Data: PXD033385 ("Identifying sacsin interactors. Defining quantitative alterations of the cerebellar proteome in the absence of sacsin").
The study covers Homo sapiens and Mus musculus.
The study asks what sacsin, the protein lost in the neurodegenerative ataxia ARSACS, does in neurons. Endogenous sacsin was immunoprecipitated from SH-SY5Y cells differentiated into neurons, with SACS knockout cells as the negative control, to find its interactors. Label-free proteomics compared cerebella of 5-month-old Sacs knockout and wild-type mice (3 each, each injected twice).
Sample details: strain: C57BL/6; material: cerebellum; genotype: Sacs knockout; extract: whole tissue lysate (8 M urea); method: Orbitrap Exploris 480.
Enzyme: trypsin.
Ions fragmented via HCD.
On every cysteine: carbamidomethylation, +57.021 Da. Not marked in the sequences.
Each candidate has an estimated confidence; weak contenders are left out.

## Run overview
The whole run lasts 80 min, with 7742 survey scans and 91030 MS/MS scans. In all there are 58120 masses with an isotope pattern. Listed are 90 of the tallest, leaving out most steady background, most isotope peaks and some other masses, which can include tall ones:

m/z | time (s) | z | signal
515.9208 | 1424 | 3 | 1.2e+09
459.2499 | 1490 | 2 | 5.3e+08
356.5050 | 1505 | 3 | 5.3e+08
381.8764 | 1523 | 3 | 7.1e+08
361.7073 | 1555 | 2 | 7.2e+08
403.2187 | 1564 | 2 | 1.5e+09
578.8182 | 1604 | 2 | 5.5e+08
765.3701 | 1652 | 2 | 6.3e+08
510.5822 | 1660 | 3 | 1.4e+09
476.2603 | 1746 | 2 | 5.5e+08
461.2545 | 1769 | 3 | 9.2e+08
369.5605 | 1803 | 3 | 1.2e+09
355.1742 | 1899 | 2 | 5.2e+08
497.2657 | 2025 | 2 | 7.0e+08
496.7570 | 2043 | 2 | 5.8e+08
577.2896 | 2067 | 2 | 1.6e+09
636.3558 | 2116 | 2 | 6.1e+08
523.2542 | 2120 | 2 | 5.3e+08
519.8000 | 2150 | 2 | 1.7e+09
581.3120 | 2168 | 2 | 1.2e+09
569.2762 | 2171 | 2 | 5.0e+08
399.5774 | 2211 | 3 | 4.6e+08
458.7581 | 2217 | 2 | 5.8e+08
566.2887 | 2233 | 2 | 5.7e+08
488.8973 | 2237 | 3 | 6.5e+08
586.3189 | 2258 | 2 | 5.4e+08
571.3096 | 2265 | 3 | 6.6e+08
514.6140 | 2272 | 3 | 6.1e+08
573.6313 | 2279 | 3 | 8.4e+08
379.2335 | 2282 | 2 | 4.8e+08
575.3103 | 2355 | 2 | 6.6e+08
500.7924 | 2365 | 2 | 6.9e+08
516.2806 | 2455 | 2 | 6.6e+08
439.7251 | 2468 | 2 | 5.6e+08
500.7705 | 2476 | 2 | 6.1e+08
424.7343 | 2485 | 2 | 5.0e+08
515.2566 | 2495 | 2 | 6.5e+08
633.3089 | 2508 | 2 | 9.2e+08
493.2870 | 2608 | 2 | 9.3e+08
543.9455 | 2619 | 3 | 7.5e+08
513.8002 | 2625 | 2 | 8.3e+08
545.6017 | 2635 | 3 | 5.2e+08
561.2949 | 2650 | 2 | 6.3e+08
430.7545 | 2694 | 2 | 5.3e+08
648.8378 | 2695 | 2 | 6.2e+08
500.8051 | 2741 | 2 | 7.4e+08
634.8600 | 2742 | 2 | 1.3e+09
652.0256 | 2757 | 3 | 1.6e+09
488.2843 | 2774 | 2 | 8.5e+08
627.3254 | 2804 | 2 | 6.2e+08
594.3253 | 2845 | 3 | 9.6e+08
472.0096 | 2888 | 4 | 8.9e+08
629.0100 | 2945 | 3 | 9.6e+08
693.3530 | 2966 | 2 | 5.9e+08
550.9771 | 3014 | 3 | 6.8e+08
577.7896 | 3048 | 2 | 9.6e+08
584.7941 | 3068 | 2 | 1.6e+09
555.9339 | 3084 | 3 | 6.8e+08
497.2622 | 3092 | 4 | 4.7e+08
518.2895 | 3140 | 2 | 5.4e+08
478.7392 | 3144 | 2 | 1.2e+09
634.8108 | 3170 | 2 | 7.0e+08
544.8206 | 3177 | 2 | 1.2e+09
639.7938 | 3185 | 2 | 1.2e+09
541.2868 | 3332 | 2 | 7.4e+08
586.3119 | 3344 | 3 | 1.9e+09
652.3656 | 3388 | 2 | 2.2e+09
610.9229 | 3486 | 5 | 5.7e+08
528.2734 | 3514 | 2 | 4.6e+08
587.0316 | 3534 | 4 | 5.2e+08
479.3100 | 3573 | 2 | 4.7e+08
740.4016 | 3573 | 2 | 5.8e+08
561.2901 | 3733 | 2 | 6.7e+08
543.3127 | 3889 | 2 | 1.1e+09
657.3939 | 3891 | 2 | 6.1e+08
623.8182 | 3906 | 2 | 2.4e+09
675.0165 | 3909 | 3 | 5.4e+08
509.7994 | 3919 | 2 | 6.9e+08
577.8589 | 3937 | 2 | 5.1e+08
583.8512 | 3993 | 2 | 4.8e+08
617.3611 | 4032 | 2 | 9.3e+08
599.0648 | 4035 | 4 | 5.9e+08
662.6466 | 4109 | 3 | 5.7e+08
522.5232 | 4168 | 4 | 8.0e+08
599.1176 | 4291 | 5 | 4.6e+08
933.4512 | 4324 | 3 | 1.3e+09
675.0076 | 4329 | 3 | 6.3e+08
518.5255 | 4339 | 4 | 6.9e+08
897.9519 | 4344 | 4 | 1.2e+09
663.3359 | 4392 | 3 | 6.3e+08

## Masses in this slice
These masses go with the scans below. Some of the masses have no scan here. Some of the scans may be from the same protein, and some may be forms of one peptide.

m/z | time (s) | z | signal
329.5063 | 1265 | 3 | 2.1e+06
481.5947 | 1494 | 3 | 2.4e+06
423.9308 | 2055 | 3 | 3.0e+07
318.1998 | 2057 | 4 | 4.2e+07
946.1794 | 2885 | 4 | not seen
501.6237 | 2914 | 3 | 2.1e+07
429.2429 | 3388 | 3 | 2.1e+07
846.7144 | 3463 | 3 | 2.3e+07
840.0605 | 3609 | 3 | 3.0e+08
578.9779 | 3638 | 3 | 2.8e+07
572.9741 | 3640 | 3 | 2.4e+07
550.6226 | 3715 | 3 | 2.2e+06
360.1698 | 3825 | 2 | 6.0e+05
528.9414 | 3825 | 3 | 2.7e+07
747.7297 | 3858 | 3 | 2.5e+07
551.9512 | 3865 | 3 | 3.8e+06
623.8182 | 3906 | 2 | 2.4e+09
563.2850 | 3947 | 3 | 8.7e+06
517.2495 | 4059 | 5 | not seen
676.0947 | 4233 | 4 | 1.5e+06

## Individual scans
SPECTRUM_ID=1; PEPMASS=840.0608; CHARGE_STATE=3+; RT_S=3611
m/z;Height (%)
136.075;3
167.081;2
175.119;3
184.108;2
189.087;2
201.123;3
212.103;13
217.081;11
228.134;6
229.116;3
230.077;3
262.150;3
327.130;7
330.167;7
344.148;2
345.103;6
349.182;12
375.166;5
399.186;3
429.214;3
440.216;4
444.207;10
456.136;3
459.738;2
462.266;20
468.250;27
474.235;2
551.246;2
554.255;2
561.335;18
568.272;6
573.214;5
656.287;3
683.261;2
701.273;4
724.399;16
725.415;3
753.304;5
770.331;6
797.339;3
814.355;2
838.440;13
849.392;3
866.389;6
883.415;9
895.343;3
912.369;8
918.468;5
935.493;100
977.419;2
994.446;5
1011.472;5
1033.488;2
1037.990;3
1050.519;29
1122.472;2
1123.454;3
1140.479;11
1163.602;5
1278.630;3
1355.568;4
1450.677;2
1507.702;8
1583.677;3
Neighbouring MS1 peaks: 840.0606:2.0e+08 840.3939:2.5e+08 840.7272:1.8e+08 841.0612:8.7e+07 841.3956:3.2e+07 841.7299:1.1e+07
Fragment matches: 175.12 (y1) | 262.15 (y2) | 349.18 (y3) | 462.27 (y4) | 561.34 (y5) | 724.40 (y6) | 838.44 (y7) | 935.49 (y8) | 468.25 (y8^2) | 1050.52 (y9) | 1163.60 (y10) | 1278.63 (y11) | 1450.68 (y13) | 1507.70 (y14) | 1037.99 (y19^2) | 217.08 (b2) | 330.17 (b3) | 444.21 (b4) | 656.29 (b6) | 770.33 (b7) | 883.42 (b8) | 1011.47 (b9) | 1355.57 (b13) | 1583.68 (b15) | 918.47 (y8-NH3) | 459.74 (y8-NH3^2) | 1033.49 (y9-NH3) | 753.30 (b7-NH3) | 866.39 (b8-NH3) | 994.45 (b9-NH3) | 189.09 (a2) | 184.11 (internal NP-CO) | 201.12 (internal LS) | 212.10 (internal NP) | 228.13 (internal LN) | 229.12 (internal DL) | 230.08 (internal DN) | 327.13 (internal NPD) | 344.15 (internal DDL) | 345.10 (internal GGDD) | 375.17 (internal PNY) | 440.22 (internal DLNP) | 474.24 (internal PNYV) | 568.27 (internal PDNLQ) | 136.08 (imm. Y)
ID: TDLNPDNLQGGDDLDPNYVLSSR (almost certain)

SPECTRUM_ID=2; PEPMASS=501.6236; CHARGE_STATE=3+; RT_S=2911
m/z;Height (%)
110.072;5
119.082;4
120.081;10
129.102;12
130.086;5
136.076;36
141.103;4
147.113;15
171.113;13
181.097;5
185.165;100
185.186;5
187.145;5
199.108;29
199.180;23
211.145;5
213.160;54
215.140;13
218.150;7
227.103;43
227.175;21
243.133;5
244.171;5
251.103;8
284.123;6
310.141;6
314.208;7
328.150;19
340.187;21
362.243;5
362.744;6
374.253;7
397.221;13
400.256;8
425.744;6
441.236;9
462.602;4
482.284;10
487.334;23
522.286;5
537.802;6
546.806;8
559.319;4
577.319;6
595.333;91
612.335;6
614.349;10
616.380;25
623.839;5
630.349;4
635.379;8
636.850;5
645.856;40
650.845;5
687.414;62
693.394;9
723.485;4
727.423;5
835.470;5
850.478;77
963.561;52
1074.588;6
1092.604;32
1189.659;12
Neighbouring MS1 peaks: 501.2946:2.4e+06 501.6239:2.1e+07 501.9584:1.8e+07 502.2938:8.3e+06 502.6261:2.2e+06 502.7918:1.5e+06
Fragment matches: 147.11 (y1) | 218.15 (y2) | 374.25 (y3) | 487.33 (y4) | 244.17 (y4^2) | 616.38 (y5) | 687.41 (y6) | 850.48 (y7) | 425.74 (y7^2) | 963.56 (y8) | 482.28 (y8^2) | 1092.60 (y9) | 546.81 (y9^2) | 1189.66 (y10) | 595.33 (y10^2) | 397.22 (y10^3) | 645.86 (y11^2) | 213.16 (b2) | 314.21 (b3) | 129.10 (y1-H2O) | 130.09 (y1-NH3) | 1074.59 (y9-H2O) | 537.80 (y9-H2O^2) | 636.85 (y11-H2O^2) | 693.39 (y12-H2O^2) | 522.29 (b5-H2O) | 635.38 (b6-H2O) | 185.17 (a2) | 171.11 (internal TP-CO) | 181.10 (internal TP-H2O) | 187.15 (internal LT-CO) | 199.11 (internal TP) | 215.14 (internal LT) | 227.10 (internal PE) | 243.13 (internal EL) | 310.14 (internal TPE-H2O) | 328.15 (internal TPE) | 340.19 (internal PEL) | 441.24 (internal LTPE) | 136.08 (imm. Y)
ID: VLTPELYAELRAK (almost certain)

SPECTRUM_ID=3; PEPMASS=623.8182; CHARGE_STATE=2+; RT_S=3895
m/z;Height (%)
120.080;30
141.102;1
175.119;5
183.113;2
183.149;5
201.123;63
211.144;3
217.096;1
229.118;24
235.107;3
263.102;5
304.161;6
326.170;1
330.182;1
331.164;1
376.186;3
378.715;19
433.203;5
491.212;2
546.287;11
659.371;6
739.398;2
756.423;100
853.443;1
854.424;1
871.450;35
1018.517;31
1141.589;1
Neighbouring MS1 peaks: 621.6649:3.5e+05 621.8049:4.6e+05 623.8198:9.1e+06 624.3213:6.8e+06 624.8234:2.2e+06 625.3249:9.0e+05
Fragment matches: 175.12 (y1) | 304.16 (y2) | 433.20 (y3) | 546.29 (y4) | 659.37 (y5) | 756.42 (y6) | 378.72 (y6^2) | 871.45 (y7) | 1018.52 (y8) | 229.12 (b2) | 376.19 (b3) | 491.21 (b4) | 739.40 (y6-NH3) | 853.44 (y7-H2O) | 854.42 (y7-NH3) | 201.12 (a2) | 183.15 (internal PI-CO) | 211.14 (internal PI) | 235.11 (internal FD-CO) | 263.10 (internal FD) | 326.17 (internal DPI) | 120.08 (imm. F)
ID: DLFDPIIEER (almost certain)

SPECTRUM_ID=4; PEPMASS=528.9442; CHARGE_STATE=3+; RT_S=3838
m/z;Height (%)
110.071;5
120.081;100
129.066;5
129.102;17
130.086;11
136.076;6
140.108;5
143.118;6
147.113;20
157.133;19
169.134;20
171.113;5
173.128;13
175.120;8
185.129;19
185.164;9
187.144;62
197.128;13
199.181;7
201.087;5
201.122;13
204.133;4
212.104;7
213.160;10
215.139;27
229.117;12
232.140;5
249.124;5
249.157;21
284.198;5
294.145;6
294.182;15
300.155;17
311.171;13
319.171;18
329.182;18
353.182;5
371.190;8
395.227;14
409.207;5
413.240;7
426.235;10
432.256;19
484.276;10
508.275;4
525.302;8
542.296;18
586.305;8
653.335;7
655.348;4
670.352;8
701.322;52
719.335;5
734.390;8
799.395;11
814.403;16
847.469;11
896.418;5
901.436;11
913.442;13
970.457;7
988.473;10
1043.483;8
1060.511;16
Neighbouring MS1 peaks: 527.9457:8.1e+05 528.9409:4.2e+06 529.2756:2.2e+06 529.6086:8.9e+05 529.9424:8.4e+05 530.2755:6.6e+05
Fragment matches: 175.12 (y1) | 232.14 (y2) | 319.17 (y3) | 432.26 (y4) | 586.31 (y6) | 701.32 (y7) | 814.40 (y8) | 901.44 (y9) | 988.47 (y10) | 185.13 (b2) | 284.20 (b3) | 413.24 (b4) | 484.28 (b5) | 970.46 (y10-H2O) | 395.23 (b4-H2O) | 157.13 (a2) | 300.16 (internal AVE) | 371.19 (internal AVEA)
ID: LAVEALSSLDGD[Dehydrated]LSGR (more likely than not) or LAVEALSSLD[Dehydrated]GDLSGR (less likely)
Probably co-isolated: TLNPVFNEQFTFK, charge 3, m/z 528.94; its peaks: 147.11 (y1) | 215.14 (b2) | 294.18 (y2) | 329.18 (b3) | 426.24 (b4) | 525.30 (b5) | 542.30 (y4) | 670.35 (y5) | 799.40 (y6) | 913.44 (y7) | 1060.51 (y8)

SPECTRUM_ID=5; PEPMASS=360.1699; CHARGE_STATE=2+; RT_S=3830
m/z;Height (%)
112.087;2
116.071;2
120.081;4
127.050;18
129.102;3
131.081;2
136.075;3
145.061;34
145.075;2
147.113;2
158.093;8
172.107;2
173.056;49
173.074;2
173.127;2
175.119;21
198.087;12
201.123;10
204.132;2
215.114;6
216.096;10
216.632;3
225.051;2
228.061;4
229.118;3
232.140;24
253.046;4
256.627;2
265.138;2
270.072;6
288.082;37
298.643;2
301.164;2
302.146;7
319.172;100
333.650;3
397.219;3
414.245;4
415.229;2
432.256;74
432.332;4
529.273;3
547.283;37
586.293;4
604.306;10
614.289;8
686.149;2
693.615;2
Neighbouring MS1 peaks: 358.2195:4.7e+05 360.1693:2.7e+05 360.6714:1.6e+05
Fragment matches: 175.12 (y1) | 232.14 (y2) | 319.17 (y3) | 432.26 (y4) | 216.63 (y4^2) | 547.28 (y5) | 604.31 (y6) | 173.06 (b2) | 288.08 (b3) | 158.09 (y1-NH3) | 215.11 (y2-NH3) | 301.16 (y3-H2O) | 302.15 (y3-NH3) | 414.25 (y4-H2O) | 415.23 (y4-NH3) | 529.27 (y5-H2O) | 265.14 (y5-H2O^2) | 586.29 (y6-H2O) | 270.07 (b3-H2O) | 145.06 (a2) | 173.13 (internal LS-CO) | 201.12 (internal LS) | 229.12 (internal DL) | 112.09 (imm. R-NH3)
ID: DGDLSGR (almost certain)

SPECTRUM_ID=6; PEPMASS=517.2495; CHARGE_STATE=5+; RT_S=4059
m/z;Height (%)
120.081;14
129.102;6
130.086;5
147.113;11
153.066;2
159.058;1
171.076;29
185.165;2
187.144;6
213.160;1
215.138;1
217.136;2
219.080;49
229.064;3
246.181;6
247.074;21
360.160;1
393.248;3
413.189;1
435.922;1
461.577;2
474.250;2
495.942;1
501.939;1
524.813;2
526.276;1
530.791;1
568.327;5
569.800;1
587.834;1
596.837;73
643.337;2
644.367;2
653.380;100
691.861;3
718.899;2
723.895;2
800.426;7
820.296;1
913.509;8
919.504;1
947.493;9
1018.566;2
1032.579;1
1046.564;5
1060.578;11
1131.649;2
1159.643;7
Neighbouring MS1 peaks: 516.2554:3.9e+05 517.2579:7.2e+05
Fragment matches: 569.80 (y9^2) | 643.34 (y10^2) | 691.86 (y11^2) | 461.58 (y11^3) | 413.19 (b3) | 526.28 (b4) | 120.08 (imm. F)
ID: FHQLLDDESDPFDILREAEHR (more likely than not) or SMSVYCTPNKPSRTSM[Oxidation]SKMFVK (less likely)

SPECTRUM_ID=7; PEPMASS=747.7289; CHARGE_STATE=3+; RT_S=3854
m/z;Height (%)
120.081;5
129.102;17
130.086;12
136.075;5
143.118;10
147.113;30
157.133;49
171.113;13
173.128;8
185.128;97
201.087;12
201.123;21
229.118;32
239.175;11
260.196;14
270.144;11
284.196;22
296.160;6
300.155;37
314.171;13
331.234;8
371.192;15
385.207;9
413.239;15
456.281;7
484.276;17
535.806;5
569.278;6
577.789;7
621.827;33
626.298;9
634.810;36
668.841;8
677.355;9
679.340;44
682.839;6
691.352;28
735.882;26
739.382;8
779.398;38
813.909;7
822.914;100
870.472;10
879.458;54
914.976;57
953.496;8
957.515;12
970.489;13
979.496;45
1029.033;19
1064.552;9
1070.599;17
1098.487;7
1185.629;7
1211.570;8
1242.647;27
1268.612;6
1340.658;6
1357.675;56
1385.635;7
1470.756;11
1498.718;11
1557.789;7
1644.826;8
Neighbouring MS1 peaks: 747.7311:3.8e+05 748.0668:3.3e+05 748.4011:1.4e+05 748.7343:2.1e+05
Fragment matches: 147.11 (y1) | 260.20 (y2) | 331.23 (y3) | 957.52 (y8) | 1070.60 (y9) | 535.81 (y9^2) | 1185.63 (y10) | 1242.65 (y11) | 621.83 (y11^2) | 1357.68 (y12) | 679.34 (y12^2) | 1470.76 (y13) | 735.88 (y13^2) | 1557.79 (y14) | 779.40 (y14^2) | 1644.83 (y15) | 822.91 (y15^2) | 879.46 (y16^2) | 914.98 (y17^2) | 979.50 (y18^2) | 1029.03 (y19^2) | 1064.55 (y20^2) | 185.13 (b2) | 284.20 (b3) | 413.24 (b4) | 484.28 (b5) | 129.10 (y1-H2O) | 130.09 (y1-NH3) | 1340.66 (y12-NH3) | 813.91 (y15-H2O^2) | 970.49 (y18-H2O^2) | 157.13 (a2) | 456.28 (a5) | 143.12 (internal AV-CO) | 171.11 (internal AV) | 173.13 (internal LS-CO) | 201.09 (internal EA) | 201.12 (internal LS) | 229.12 (internal VE) | 296.16 (internal EAL-H2O) | 300.16 (internal AVE) | 314.17 (internal EAL) | 371.19 (internal AVEA) | 136.08 (imm. Y)
ID: LAVEALSSLDGDLSGRYYALK (almost certain)

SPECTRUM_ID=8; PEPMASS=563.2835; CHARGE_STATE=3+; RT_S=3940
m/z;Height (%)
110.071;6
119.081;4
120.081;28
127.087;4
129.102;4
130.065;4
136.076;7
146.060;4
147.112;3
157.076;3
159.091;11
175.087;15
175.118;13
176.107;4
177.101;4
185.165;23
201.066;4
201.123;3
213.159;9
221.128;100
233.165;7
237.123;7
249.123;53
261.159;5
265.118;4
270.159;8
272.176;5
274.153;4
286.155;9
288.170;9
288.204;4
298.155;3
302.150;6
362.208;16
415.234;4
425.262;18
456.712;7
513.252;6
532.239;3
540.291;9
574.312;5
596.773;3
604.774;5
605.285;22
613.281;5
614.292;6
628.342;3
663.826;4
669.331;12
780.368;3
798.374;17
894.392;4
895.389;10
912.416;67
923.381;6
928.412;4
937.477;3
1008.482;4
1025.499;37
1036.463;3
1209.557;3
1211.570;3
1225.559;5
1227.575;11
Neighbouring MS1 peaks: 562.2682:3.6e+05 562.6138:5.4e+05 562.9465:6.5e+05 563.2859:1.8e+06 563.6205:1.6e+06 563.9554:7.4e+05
Fragment matches: 175.12 (y1) | 288.20 (y2) | 425.26 (y3) | 540.29 (y4) | 669.33 (y5) | 798.37 (y6) | 912.42 (y7) | 456.71 (y7^2) | 1025.50 (y8) | 513.25 (y8^2) | 1227.58 (y9) | 614.29 (y9^2) | 663.83 (y10^2) | 249.12 (b2) | 362.21 (b3) | 780.37 (y6-H2O) | 895.39 (y7-NH3) | 1008.48 (y8-NH3) | 1209.56 (y9-H2O) | 605.29 (y9-H2O^2) | 221.13 (a2) | 185.17 (internal LV-CO) | 213.16 (internal LV) | 233.17 (internal FL-CO) | 261.16 (internal FL) | 274.15 (internal VW[Oxidation]-CO) | 302.15 (internal VW[Oxidation]) | 415.23 (internal LVW[Oxidation]) | 110.07 (imm. H) | 120.08 (imm. F) | 159.09 (imm. W)
ID: TFLVW[Oxidation]INEEDHLR (highly likely)

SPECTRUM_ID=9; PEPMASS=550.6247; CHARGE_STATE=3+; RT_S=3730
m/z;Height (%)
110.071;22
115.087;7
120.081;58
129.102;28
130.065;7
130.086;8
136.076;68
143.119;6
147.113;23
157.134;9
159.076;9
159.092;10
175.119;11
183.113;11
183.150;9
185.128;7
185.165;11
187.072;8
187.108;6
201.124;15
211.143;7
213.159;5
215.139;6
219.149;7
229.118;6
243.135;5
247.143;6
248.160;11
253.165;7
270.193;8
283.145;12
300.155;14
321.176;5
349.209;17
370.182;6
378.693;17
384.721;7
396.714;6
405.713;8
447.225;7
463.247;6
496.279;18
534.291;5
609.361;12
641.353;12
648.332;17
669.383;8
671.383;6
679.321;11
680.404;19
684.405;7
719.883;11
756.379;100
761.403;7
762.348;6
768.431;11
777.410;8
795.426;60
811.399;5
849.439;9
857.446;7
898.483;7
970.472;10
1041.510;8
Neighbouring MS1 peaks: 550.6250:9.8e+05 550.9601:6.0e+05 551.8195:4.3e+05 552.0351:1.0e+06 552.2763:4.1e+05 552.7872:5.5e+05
Fragment matches: 147.11 (y1) | 248.16 (y2) | 349.21 (y3) | 496.28 (y4) | 609.36 (y5) | 680.40 (y6) | 795.43 (y7) | 270.19 (b2) | 641.35 (b5) | 321.18 (b5^2) | 756.38 (b6) | 378.69 (b6^2) | 970.47 (b8) | 1041.51 (b9) | 129.10 (y1-H2O) | 130.09 (y1-NH3) | 777.41 (y7-H2O) | 253.17 (b2-NH3) | 370.18 (b6-NH3^2) | 157.13 (internal AL-CO) | 159.08 (internal DA-CO) | 185.13 (internal AL) | 187.07 (internal DA) | 300.16 (internal DAL) | 447.23 (internal DALF) | 120.08 (imm. F) | 159.09 (imm. W)
ID: LRAWNDVDALFTTK (almost certain)

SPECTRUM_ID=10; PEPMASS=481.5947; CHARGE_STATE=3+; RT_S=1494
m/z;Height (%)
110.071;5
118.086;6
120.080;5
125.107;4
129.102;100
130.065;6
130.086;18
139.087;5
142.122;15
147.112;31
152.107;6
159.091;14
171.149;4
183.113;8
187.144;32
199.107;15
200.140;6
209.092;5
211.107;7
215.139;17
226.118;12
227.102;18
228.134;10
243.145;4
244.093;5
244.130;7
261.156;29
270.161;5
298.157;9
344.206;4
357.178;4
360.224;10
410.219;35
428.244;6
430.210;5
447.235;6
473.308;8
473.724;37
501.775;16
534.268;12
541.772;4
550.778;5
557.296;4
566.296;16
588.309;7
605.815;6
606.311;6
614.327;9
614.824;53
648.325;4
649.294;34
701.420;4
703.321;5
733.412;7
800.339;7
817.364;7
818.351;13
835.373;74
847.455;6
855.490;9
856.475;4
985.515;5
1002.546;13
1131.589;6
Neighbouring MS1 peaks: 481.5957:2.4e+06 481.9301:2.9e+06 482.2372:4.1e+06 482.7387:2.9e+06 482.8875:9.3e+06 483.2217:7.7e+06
Fragment matches: 147.11 (y1) | 261.16 (y2) | 428.24 (y7^2) | 1002.55 (y8) | 501.78 (y8^2) | 1131.59 (y9) | 566.30 (y9^2) | 614.82 (y10^2) | 410.22 (y10^3) | 215.14 (b2) | 129.10 (y1-H2O) | 130.09 (y1-NH3) | 243.15 (y2-H2O) | 244.13 (y2-NH3) | 985.52 (y8-NH3) | 557.30 (y9-H2O^2) | 605.82 (y10-H2O^2) | 606.31 (y10-NH3^2) | 187.14 (a2) | 110.07 (imm. H) | 120.08 (imm. F)
ID: LTPEFSHRLTNK (almost certain)

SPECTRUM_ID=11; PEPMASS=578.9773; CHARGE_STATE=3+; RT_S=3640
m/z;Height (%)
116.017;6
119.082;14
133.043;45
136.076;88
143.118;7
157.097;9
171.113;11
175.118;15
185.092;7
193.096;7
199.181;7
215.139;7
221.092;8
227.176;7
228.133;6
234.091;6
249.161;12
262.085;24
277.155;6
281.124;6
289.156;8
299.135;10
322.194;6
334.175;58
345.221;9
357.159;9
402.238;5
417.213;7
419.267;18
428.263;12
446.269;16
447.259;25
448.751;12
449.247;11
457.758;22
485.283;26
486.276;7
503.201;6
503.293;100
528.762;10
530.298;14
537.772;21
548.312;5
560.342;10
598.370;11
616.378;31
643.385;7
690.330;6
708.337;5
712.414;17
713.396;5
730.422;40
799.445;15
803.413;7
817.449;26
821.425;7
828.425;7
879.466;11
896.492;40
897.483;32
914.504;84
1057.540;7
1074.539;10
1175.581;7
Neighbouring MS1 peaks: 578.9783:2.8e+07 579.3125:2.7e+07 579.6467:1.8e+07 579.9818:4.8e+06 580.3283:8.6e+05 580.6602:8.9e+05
Fragment matches: 175.12 (y1) | 345.22 (y3) | 446.27 (y4) | 503.29 (y5) | 616.38 (y6) | 730.42 (y7) | 817.45 (y8) | 914.50 (y9) | 457.76 (y9^2) | 1074.54 (y10) | 537.77 (y10^2) | 1175.58 (y11) | 171.11 (b2) | 334.18 (b3) | 447.26 (b4) | 560.34 (b5) | 821.43 (b7) | 428.26 (y4-H2O) | 485.28 (y5-H2O) | 598.37 (y6-H2O) | 712.41 (y7-H2O) | 713.40 (y7-NH3) | 799.45 (y8-H2O) | 896.49 (y9-H2O) | 897.48 (y9-NH3) | 448.75 (y9-H2O^2) | 449.25 (y9-NH3^2) | 528.76 (y10-H2O^2) | 643.39 (b6-H2O) | 803.41 (b7-H2O) | 143.12 (a2) | 419.27 (a4) | 157.10 (internal PS-CO) | 185.09 (internal PS) | 193.10 (internal GY-CO) | 199.18 (internal IL-CO) | 215.14 (internal LT) | 221.09 (internal GY) | 227.18 (internal IL) | 228.13 (internal NL) | 234.09 (internal TC-CO) | 249.16 (internal YI-CO) | 262.09 (internal TC) | 277.16 (internal YI) | 281.12 (internal PSN-H2O) | 299.14 (internal PSN) | 133.04 (imm. C(cam)) | 136.08 (imm. Y)
ID: LGYILTCPSNLGTGLR (almost certain)

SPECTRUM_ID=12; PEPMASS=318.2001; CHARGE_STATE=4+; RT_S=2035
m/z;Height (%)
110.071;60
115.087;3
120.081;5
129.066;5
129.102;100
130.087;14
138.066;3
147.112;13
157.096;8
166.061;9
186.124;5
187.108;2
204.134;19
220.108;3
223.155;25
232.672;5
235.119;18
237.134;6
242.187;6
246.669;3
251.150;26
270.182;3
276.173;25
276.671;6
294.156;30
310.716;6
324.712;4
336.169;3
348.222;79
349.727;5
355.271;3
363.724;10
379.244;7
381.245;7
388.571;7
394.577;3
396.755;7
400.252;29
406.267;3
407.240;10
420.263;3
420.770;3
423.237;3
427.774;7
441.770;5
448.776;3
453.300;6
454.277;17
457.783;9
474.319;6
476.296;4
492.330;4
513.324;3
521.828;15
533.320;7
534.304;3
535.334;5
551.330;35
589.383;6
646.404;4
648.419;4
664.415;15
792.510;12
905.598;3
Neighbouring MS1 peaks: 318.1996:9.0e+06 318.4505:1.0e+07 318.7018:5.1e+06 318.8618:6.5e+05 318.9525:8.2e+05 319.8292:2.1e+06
Fragment matches: 147.11 (y1) | 204.13 (y2) | 454.28 (y4) | 551.33 (y5) | 664.42 (y6) | 792.51 (y7) | 396.76 (y7^2) | 905.60 (y8) | 453.30 (y8^2) | 521.83 (y9^2) | 348.22 (y9^3) | 381.25 (y10^3) | 400.25 (y11^3) | 129.07 (b2) | 129.10 (y1-H2O) | 130.09 (y1-NH3) | 186.12 (y2-H2O) | 187.11 (y2-NH3) | 534.30 (y5-NH3) | 157.10 (internal GV) | 223.16 (internal HI-CO) | 235.12 (internal PH) | 237.13 (internal VH) | 242.19 (internal IK) | 251.15 (internal HI) | 294.16 (internal GVH) | 355.27 (internal IKL) | 379.24 (internal HIK) | 407.24 (internal GVHI) | 476.30 (internal KLPH) | 492.33 (internal HIKL) | 110.07 (imm. H)
ID: AGVHIKLPHLGK (almost certain)

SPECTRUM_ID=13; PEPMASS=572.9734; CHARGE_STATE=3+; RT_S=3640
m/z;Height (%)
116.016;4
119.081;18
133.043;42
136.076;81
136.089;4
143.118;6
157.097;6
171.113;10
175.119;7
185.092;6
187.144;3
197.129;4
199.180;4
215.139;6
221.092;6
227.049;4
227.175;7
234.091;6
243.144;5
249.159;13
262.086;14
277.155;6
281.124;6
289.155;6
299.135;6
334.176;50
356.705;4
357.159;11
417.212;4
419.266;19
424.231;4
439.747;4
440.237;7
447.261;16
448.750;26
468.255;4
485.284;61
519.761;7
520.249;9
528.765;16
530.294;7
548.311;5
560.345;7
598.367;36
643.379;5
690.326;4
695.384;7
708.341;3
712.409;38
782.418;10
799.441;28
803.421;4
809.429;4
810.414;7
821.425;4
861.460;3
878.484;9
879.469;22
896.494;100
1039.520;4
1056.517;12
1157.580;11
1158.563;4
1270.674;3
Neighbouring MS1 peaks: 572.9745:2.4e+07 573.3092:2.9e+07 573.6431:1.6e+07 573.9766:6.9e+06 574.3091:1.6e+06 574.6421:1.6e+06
Compared with scan 11, this peptide measures about 18.01 Da lighter. Shared peaks include scan 11's b2, b3, b4, b5, b7 and y1. Moved by the same mass: that scan's y5 to 485.28, y6 to 598.37, y7 to 712.41, y8 to 799.44, y9 to 896.49.
Fragment matches: 175.12 (y1) | 485.28 (y5) | 243.14 (y5^2) | 598.37 (y6) | 712.41 (y7) | 356.71 (y7^2) | 799.44 (y8) | 896.49 (y9) | 448.75 (y9^2) | 1056.52 (y10) | 528.77 (y10^2) | 1157.58 (y11) | 171.11 (b2) | 334.18 (b3) | 447.26 (b4) | 560.35 (b5) | 821.43 (b7) | 468.26 (y5-NH3) | 695.38 (y7-NH3) | 782.42 (y8-NH3) | 878.48 (y9-H2O) | 879.47 (y9-NH3) | 439.75 (y9-H2O^2) | 440.24 (y9-NH3^2) | 519.76 (y10-H2O^2) | 520.25 (y10-NH3^2) | 643.38 (b6-H2O) | 803.42 (b7-H2O) | 143.12 (a2) | 419.27 (a4) | 157.10 (internal PS-CO) | 185.09 (internal PS) | 187.14 (internal LT-CO) | 197.13 (internal LT-H2O) | 199.18 (internal IL-CO) | 215.14 (internal LT) | 221.09 (internal GY) | 227.18 (internal IL) | 234.09 (internal TC-CO) | 249.16 (internal YI-CO) | 262.09 (internal TC) | 277.16 (internal YI) | 281.12 (internal PSN-H2O) | 299.14 (internal PSN) | 133.04 (imm. C(cam)) | 136.08 (imm. Y)
ID: LGYILTCPSNLGT[Dehydrated]GLR (highly likely)

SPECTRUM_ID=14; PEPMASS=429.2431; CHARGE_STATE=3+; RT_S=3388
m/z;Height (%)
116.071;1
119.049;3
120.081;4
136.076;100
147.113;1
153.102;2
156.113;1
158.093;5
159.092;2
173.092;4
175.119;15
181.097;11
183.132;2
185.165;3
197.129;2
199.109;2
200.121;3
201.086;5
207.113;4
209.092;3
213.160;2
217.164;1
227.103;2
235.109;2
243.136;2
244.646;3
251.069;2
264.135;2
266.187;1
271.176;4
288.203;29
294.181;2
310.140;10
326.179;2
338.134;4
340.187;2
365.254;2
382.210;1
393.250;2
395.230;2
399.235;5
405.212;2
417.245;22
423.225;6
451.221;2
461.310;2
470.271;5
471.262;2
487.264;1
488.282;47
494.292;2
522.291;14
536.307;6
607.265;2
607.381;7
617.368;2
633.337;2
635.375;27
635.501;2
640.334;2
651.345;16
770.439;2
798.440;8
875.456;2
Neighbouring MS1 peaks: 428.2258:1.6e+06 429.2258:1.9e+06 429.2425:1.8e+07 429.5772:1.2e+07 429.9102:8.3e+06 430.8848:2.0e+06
Fragment matches: 175.12 (y1) | 288.20 (y2) | 417.25 (y3) | 488.28 (y4) | 244.65 (y4^2) | 651.35 (y5) | 326.18 (y5^2) | 213.16 (b2) | 393.25 (b4) | 522.29 (b5) | 635.38 (b6) | 798.44 (b7) | 158.09 (y1-NH3) | 271.18 (y2-NH3) | 399.24 (y3-H2O) | 200.12 (y3-H2O^2) | 470.27 (y4-H2O) | 633.34 (y5-H2O) | 875.46 (y7-H2O) | 617.37 (b6-H2O) | 185.17 (a2) | 365.25 (a4) | 607.38 (a6) | 770.44 (a7) | 153.10 (internal T[Dehydrated]P-CO) | 173.09 (internal AE-CO) | 181.10 (internal T[Dehydrated]P) | 197.13 (internal LT[Dehydrated]) | 199.11 (internal PE-CO) | 201.09 (internal AE) | 207.11 (internal YA-CO) | 209.09 (internal PE-H2O) | 227.10 (internal PE) | 235.11 (internal YA) | 243.14 (internal EL) | 294.18 (internal LT[Dehydrated]P) | 310.14 (internal T[Dehydrated]PE) | 340.19 (internal PEL) | 423.23 (internal LT[Dehydrated]PE) | 136.08 (imm. Y)
ID: VLT[Dehydrated]PELYAELR (more likely than not) or VLTPE[Dehydrated]LYAELR (less likely)

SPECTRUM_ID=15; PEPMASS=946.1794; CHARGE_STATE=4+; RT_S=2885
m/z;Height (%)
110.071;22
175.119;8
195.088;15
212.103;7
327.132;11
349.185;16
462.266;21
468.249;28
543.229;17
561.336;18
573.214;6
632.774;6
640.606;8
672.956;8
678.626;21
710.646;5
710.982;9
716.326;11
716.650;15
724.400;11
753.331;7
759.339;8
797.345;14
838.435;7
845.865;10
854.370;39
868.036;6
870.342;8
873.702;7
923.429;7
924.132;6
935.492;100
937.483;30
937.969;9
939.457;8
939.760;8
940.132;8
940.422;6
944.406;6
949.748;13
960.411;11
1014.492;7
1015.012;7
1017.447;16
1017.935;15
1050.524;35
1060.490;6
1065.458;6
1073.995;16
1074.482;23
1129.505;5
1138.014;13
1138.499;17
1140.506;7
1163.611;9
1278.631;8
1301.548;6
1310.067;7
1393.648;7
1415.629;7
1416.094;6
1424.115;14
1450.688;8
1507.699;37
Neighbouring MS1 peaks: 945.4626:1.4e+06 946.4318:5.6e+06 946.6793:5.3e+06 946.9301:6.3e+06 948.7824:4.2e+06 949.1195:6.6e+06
Relative to scan 1, the neutral mass is about 1263.53 Da heavier. The peaks in common include scan 1's y7, y8, y8^2, y9, y10, y11, y13 and y14.
Fragment matches: 175.12 (y1) | 349.19 (y3) | 462.27 (y4) | 561.34 (y5) | 724.40 (y6) | 838.44 (y7) | 935.49 (y8) | 468.25 (y8^2) | 1050.52 (y9) | 1163.61 (y10) | 1278.63 (y11) | 1393.65 (y12) | 1450.69 (y13) | 1507.70 (y14) | 195.09 (b2) | 543.23 (b5) | 870.34 (b8) | 632.77 (b11^2) | 797.35 (b14^2) | 854.37 (b15^2) | 960.41 (b17^2) | 640.61 (b17^3) | 1017.45 (b18^2) | 678.63 (b18^3) | 1074.00 (b19^2) | 716.33 (b19^3) | 1138.01 (b20^2) | 1310.07 (b24^2) | 873.70 (b24^3) | 1424.12 (b26^2) | 949.75 (b26^3) | 1074.48 (b29^3) | 923.43 (y17-NH3^2) | 845.87 (b15-NH3^2) | 1065.46 (b19-NH3^2) | 1129.51 (b20-NH3^2) | 1301.55 (b24-NH3^2) | 212.10 (internal NP) | 327.13 (internal NPD) | 110.07 (imm. H)
ID: HGGYQPS[Formyl]DEHKTDLNPDNLQGGDDLDPNYVLSSR (more likely than not)

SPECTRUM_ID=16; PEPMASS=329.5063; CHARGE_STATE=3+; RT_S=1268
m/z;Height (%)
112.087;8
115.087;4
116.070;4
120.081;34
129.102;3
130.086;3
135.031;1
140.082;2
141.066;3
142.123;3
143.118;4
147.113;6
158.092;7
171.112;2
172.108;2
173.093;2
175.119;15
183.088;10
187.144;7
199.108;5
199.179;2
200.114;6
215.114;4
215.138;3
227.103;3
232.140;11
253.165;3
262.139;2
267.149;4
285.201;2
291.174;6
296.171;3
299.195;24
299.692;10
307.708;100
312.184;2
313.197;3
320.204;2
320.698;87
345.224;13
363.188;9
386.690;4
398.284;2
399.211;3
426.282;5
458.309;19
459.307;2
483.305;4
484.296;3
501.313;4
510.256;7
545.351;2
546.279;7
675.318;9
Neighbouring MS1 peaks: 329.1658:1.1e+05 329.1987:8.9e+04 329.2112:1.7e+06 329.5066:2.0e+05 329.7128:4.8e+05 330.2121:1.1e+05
Compared with scan 10, the neutral mass is about 456.27 Da lighter. Recurring here: that scan's b2. Shifted by that mass, divided by the ion's charge: scan 10's y8 to 546.28 (y4 here), y9 to 675.32 (y5 here), y10^2 to 386.69 (y6^2 here).
Fragment matches: 175.12 (y1) | 312.18 (y2) | 399.21 (y3) | 546.28 (y4) | 675.32 (y5) | 386.69 (y6^2) | 215.14 (b2) | 158.09 (y1-NH3) | 187.14 (a2) | 112.09 (imm. R-NH3) | 120.08 (imm. F)
ID: LTPEFSHR (almost certain)

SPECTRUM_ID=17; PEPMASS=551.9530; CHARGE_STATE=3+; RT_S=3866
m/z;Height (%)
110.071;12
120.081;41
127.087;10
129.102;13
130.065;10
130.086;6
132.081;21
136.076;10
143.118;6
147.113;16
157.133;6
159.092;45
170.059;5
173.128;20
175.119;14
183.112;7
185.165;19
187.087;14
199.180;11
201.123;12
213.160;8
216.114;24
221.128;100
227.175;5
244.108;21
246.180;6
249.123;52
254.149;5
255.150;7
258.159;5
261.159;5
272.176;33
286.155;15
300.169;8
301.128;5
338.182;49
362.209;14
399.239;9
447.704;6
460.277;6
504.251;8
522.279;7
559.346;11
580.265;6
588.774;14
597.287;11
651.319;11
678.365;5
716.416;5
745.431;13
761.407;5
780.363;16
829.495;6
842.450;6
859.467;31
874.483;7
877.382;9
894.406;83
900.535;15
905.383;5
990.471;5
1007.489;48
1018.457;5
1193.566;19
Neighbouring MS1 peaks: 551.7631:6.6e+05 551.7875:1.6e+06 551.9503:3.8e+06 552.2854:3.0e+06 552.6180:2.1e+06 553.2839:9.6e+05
Against scan 8, the neutral mass is about 33.99 Da lighter. Recurring here: scan 8's b2, b3 and y1. Moved by the same mass, divided by the ion's charge: scan 8's y9 to 1193.57, y9^2 to 597.29.
Fragment matches: 175.12 (y1) | 522.28 (y4) | 651.32 (y5) | 780.36 (y6) | 894.41 (y7) | 447.70 (y7^2) | 1007.49 (y8) | 504.25 (y8^2) | 1193.57 (y9) | 597.29 (y9^2) | 249.12 (b2) | 362.21 (b3) | 874.48 (b7) | 877.38 (y7-NH3) | 990.47 (y8-NH3) | 588.77 (y9-NH3^2) | 221.13 (a2) | 185.17 (internal LV-CO) | 213.16 (internal LV) | 258.16 (internal VW-CO) | 261.16 (internal FL) | 272.18 (internal WI-CO) | 286.16 (internal VW) | 300.17 (internal WI) | 399.24 (internal LVW) | 110.07 (imm. H) | 120.08 (imm. F) | 159.09 (imm. W)
ID: TFLVWINEED[Dehydrated]HLR (more likely than not) or TFLVWINEE[Dehydrated]DHLR (less likely)

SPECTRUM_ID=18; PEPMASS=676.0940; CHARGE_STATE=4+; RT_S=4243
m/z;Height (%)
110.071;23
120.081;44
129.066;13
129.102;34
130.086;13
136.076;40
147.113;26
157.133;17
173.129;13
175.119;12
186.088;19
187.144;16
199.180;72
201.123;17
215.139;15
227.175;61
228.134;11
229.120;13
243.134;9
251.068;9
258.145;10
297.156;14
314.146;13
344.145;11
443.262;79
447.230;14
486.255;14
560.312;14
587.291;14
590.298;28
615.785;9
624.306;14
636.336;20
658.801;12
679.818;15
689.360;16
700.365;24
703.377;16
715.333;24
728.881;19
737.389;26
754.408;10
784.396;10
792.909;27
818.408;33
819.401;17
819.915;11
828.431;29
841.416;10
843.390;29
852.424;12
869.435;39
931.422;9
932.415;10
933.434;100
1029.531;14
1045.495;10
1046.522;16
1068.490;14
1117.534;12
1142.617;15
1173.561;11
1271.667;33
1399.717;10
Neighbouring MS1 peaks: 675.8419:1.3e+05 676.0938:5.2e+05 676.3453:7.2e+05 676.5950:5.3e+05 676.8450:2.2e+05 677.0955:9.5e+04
Fragment matches: 147.11 (y1) | 443.26 (y4) | 590.30 (y5) | 703.38 (y6) | 818.41 (y7) | 933.43 (y8) | 1046.52 (y9) | 227.18 (b2) | 1029.53 (b8) | 1142.62 (b9) | 1271.67 (b10) | 636.34 (b10^2) | 1399.72 (b11) | 700.37 (b11^2) | 728.88 (b12^2) | 792.91 (b13^2) | 828.43 (b14^2) | 129.10 (y1-H2O) | 130.09 (y1-NH3) | 258.15 (y2-NH3) | 754.41 (y7-CH4SO) | 869.44 (y8-CH4SO) | 784.40 (b13-NH3^2) | 819.92 (b14-NH3^2) | 199.18 (a2) | 186.09 (internal QG) | 201.12 (internal ID-CO) | 215.14 (internal IE-CO) | 229.12 (internal ID) | 243.13 (internal IE) | 297.16 (internal PAQ) | 314.15 (internal QGQ) | 344.15 (internal IDD)
ID: LLIEM[Oxidation]EQRLEQGQAIDDLM[Oxidation]PAQK (almost certain)

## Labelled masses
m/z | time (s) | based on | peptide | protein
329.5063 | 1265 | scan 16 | LTPEFSHR | Lancl1
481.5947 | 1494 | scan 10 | LTPEFSHRLTNK | Lancl1
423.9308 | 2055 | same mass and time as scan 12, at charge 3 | AGVHIKLPHLGK | Ckb
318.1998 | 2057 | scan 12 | AGVHIKLPHLGK | Ckb
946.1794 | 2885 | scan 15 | HGGYQPS[Formyl]DEHKTDLNPDNLQGGDDLDPNYVLSSR (uncertain) | Ckb, if the peptide is right
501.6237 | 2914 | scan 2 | VLTPELYAELRAK | Ckb
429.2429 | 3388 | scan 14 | VLT[Dehydrated]PELYAELR (site uncertain) | Ckb
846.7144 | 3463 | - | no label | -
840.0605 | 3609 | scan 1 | TDLNPDNLQGGDDLDPNYVLSSR | Ckb
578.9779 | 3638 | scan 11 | LGYILTCPSNLGTGLR | Ckb (or a close relative)
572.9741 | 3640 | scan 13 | LGYILTCPSNLGT[Dehydrated]GLR | Ckb (or a close relative)
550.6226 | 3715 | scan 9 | LRAWNDVDALFTTK | Vipas39
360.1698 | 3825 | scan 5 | DGDLSGR | Ckb
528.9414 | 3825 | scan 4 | LAVEALSSLDGD[Dehydrated]LSGR (site uncertain) | Ckb
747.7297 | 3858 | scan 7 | LAVEALSSLDGDLSGRYYALK | Ckb
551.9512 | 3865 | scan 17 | TFLVWINEED[Dehydrated]HLR (site uncertain) | Ckb
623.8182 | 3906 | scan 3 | DLFDPIIEER | Ckb
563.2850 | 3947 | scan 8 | TFLVW[Oxidation]INEEDHLR | Ckb
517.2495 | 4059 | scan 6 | FHQLLDDESDPFDILREAEHR (uncertain) | Habp4, if the peptide is right
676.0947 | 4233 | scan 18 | LLIEM[Oxidation]EQRLEQGQAIDDLM[Oxidation]PAQK | Ckb

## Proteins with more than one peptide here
- Scans 1, 2, 3, 4, 5, 7, 8, 11, 12, 13, 14, 17 and 18: 11 peptides of Creatine kinase B-type (Ckb, Q04447). These scans cover residues 33-45, 87-96, 108-130, 157-177, 224-236, 277-304 and 359-381 of its 381 residues. 1 of the peptides could also come from a close relative. Scan 15 may belong here too.
- Scans 10 and 16: 2 peptides of Glutathione S-transferase LANCL1 (Lancl1, O89112). These scans cover residues 28-39 of its 399 residues.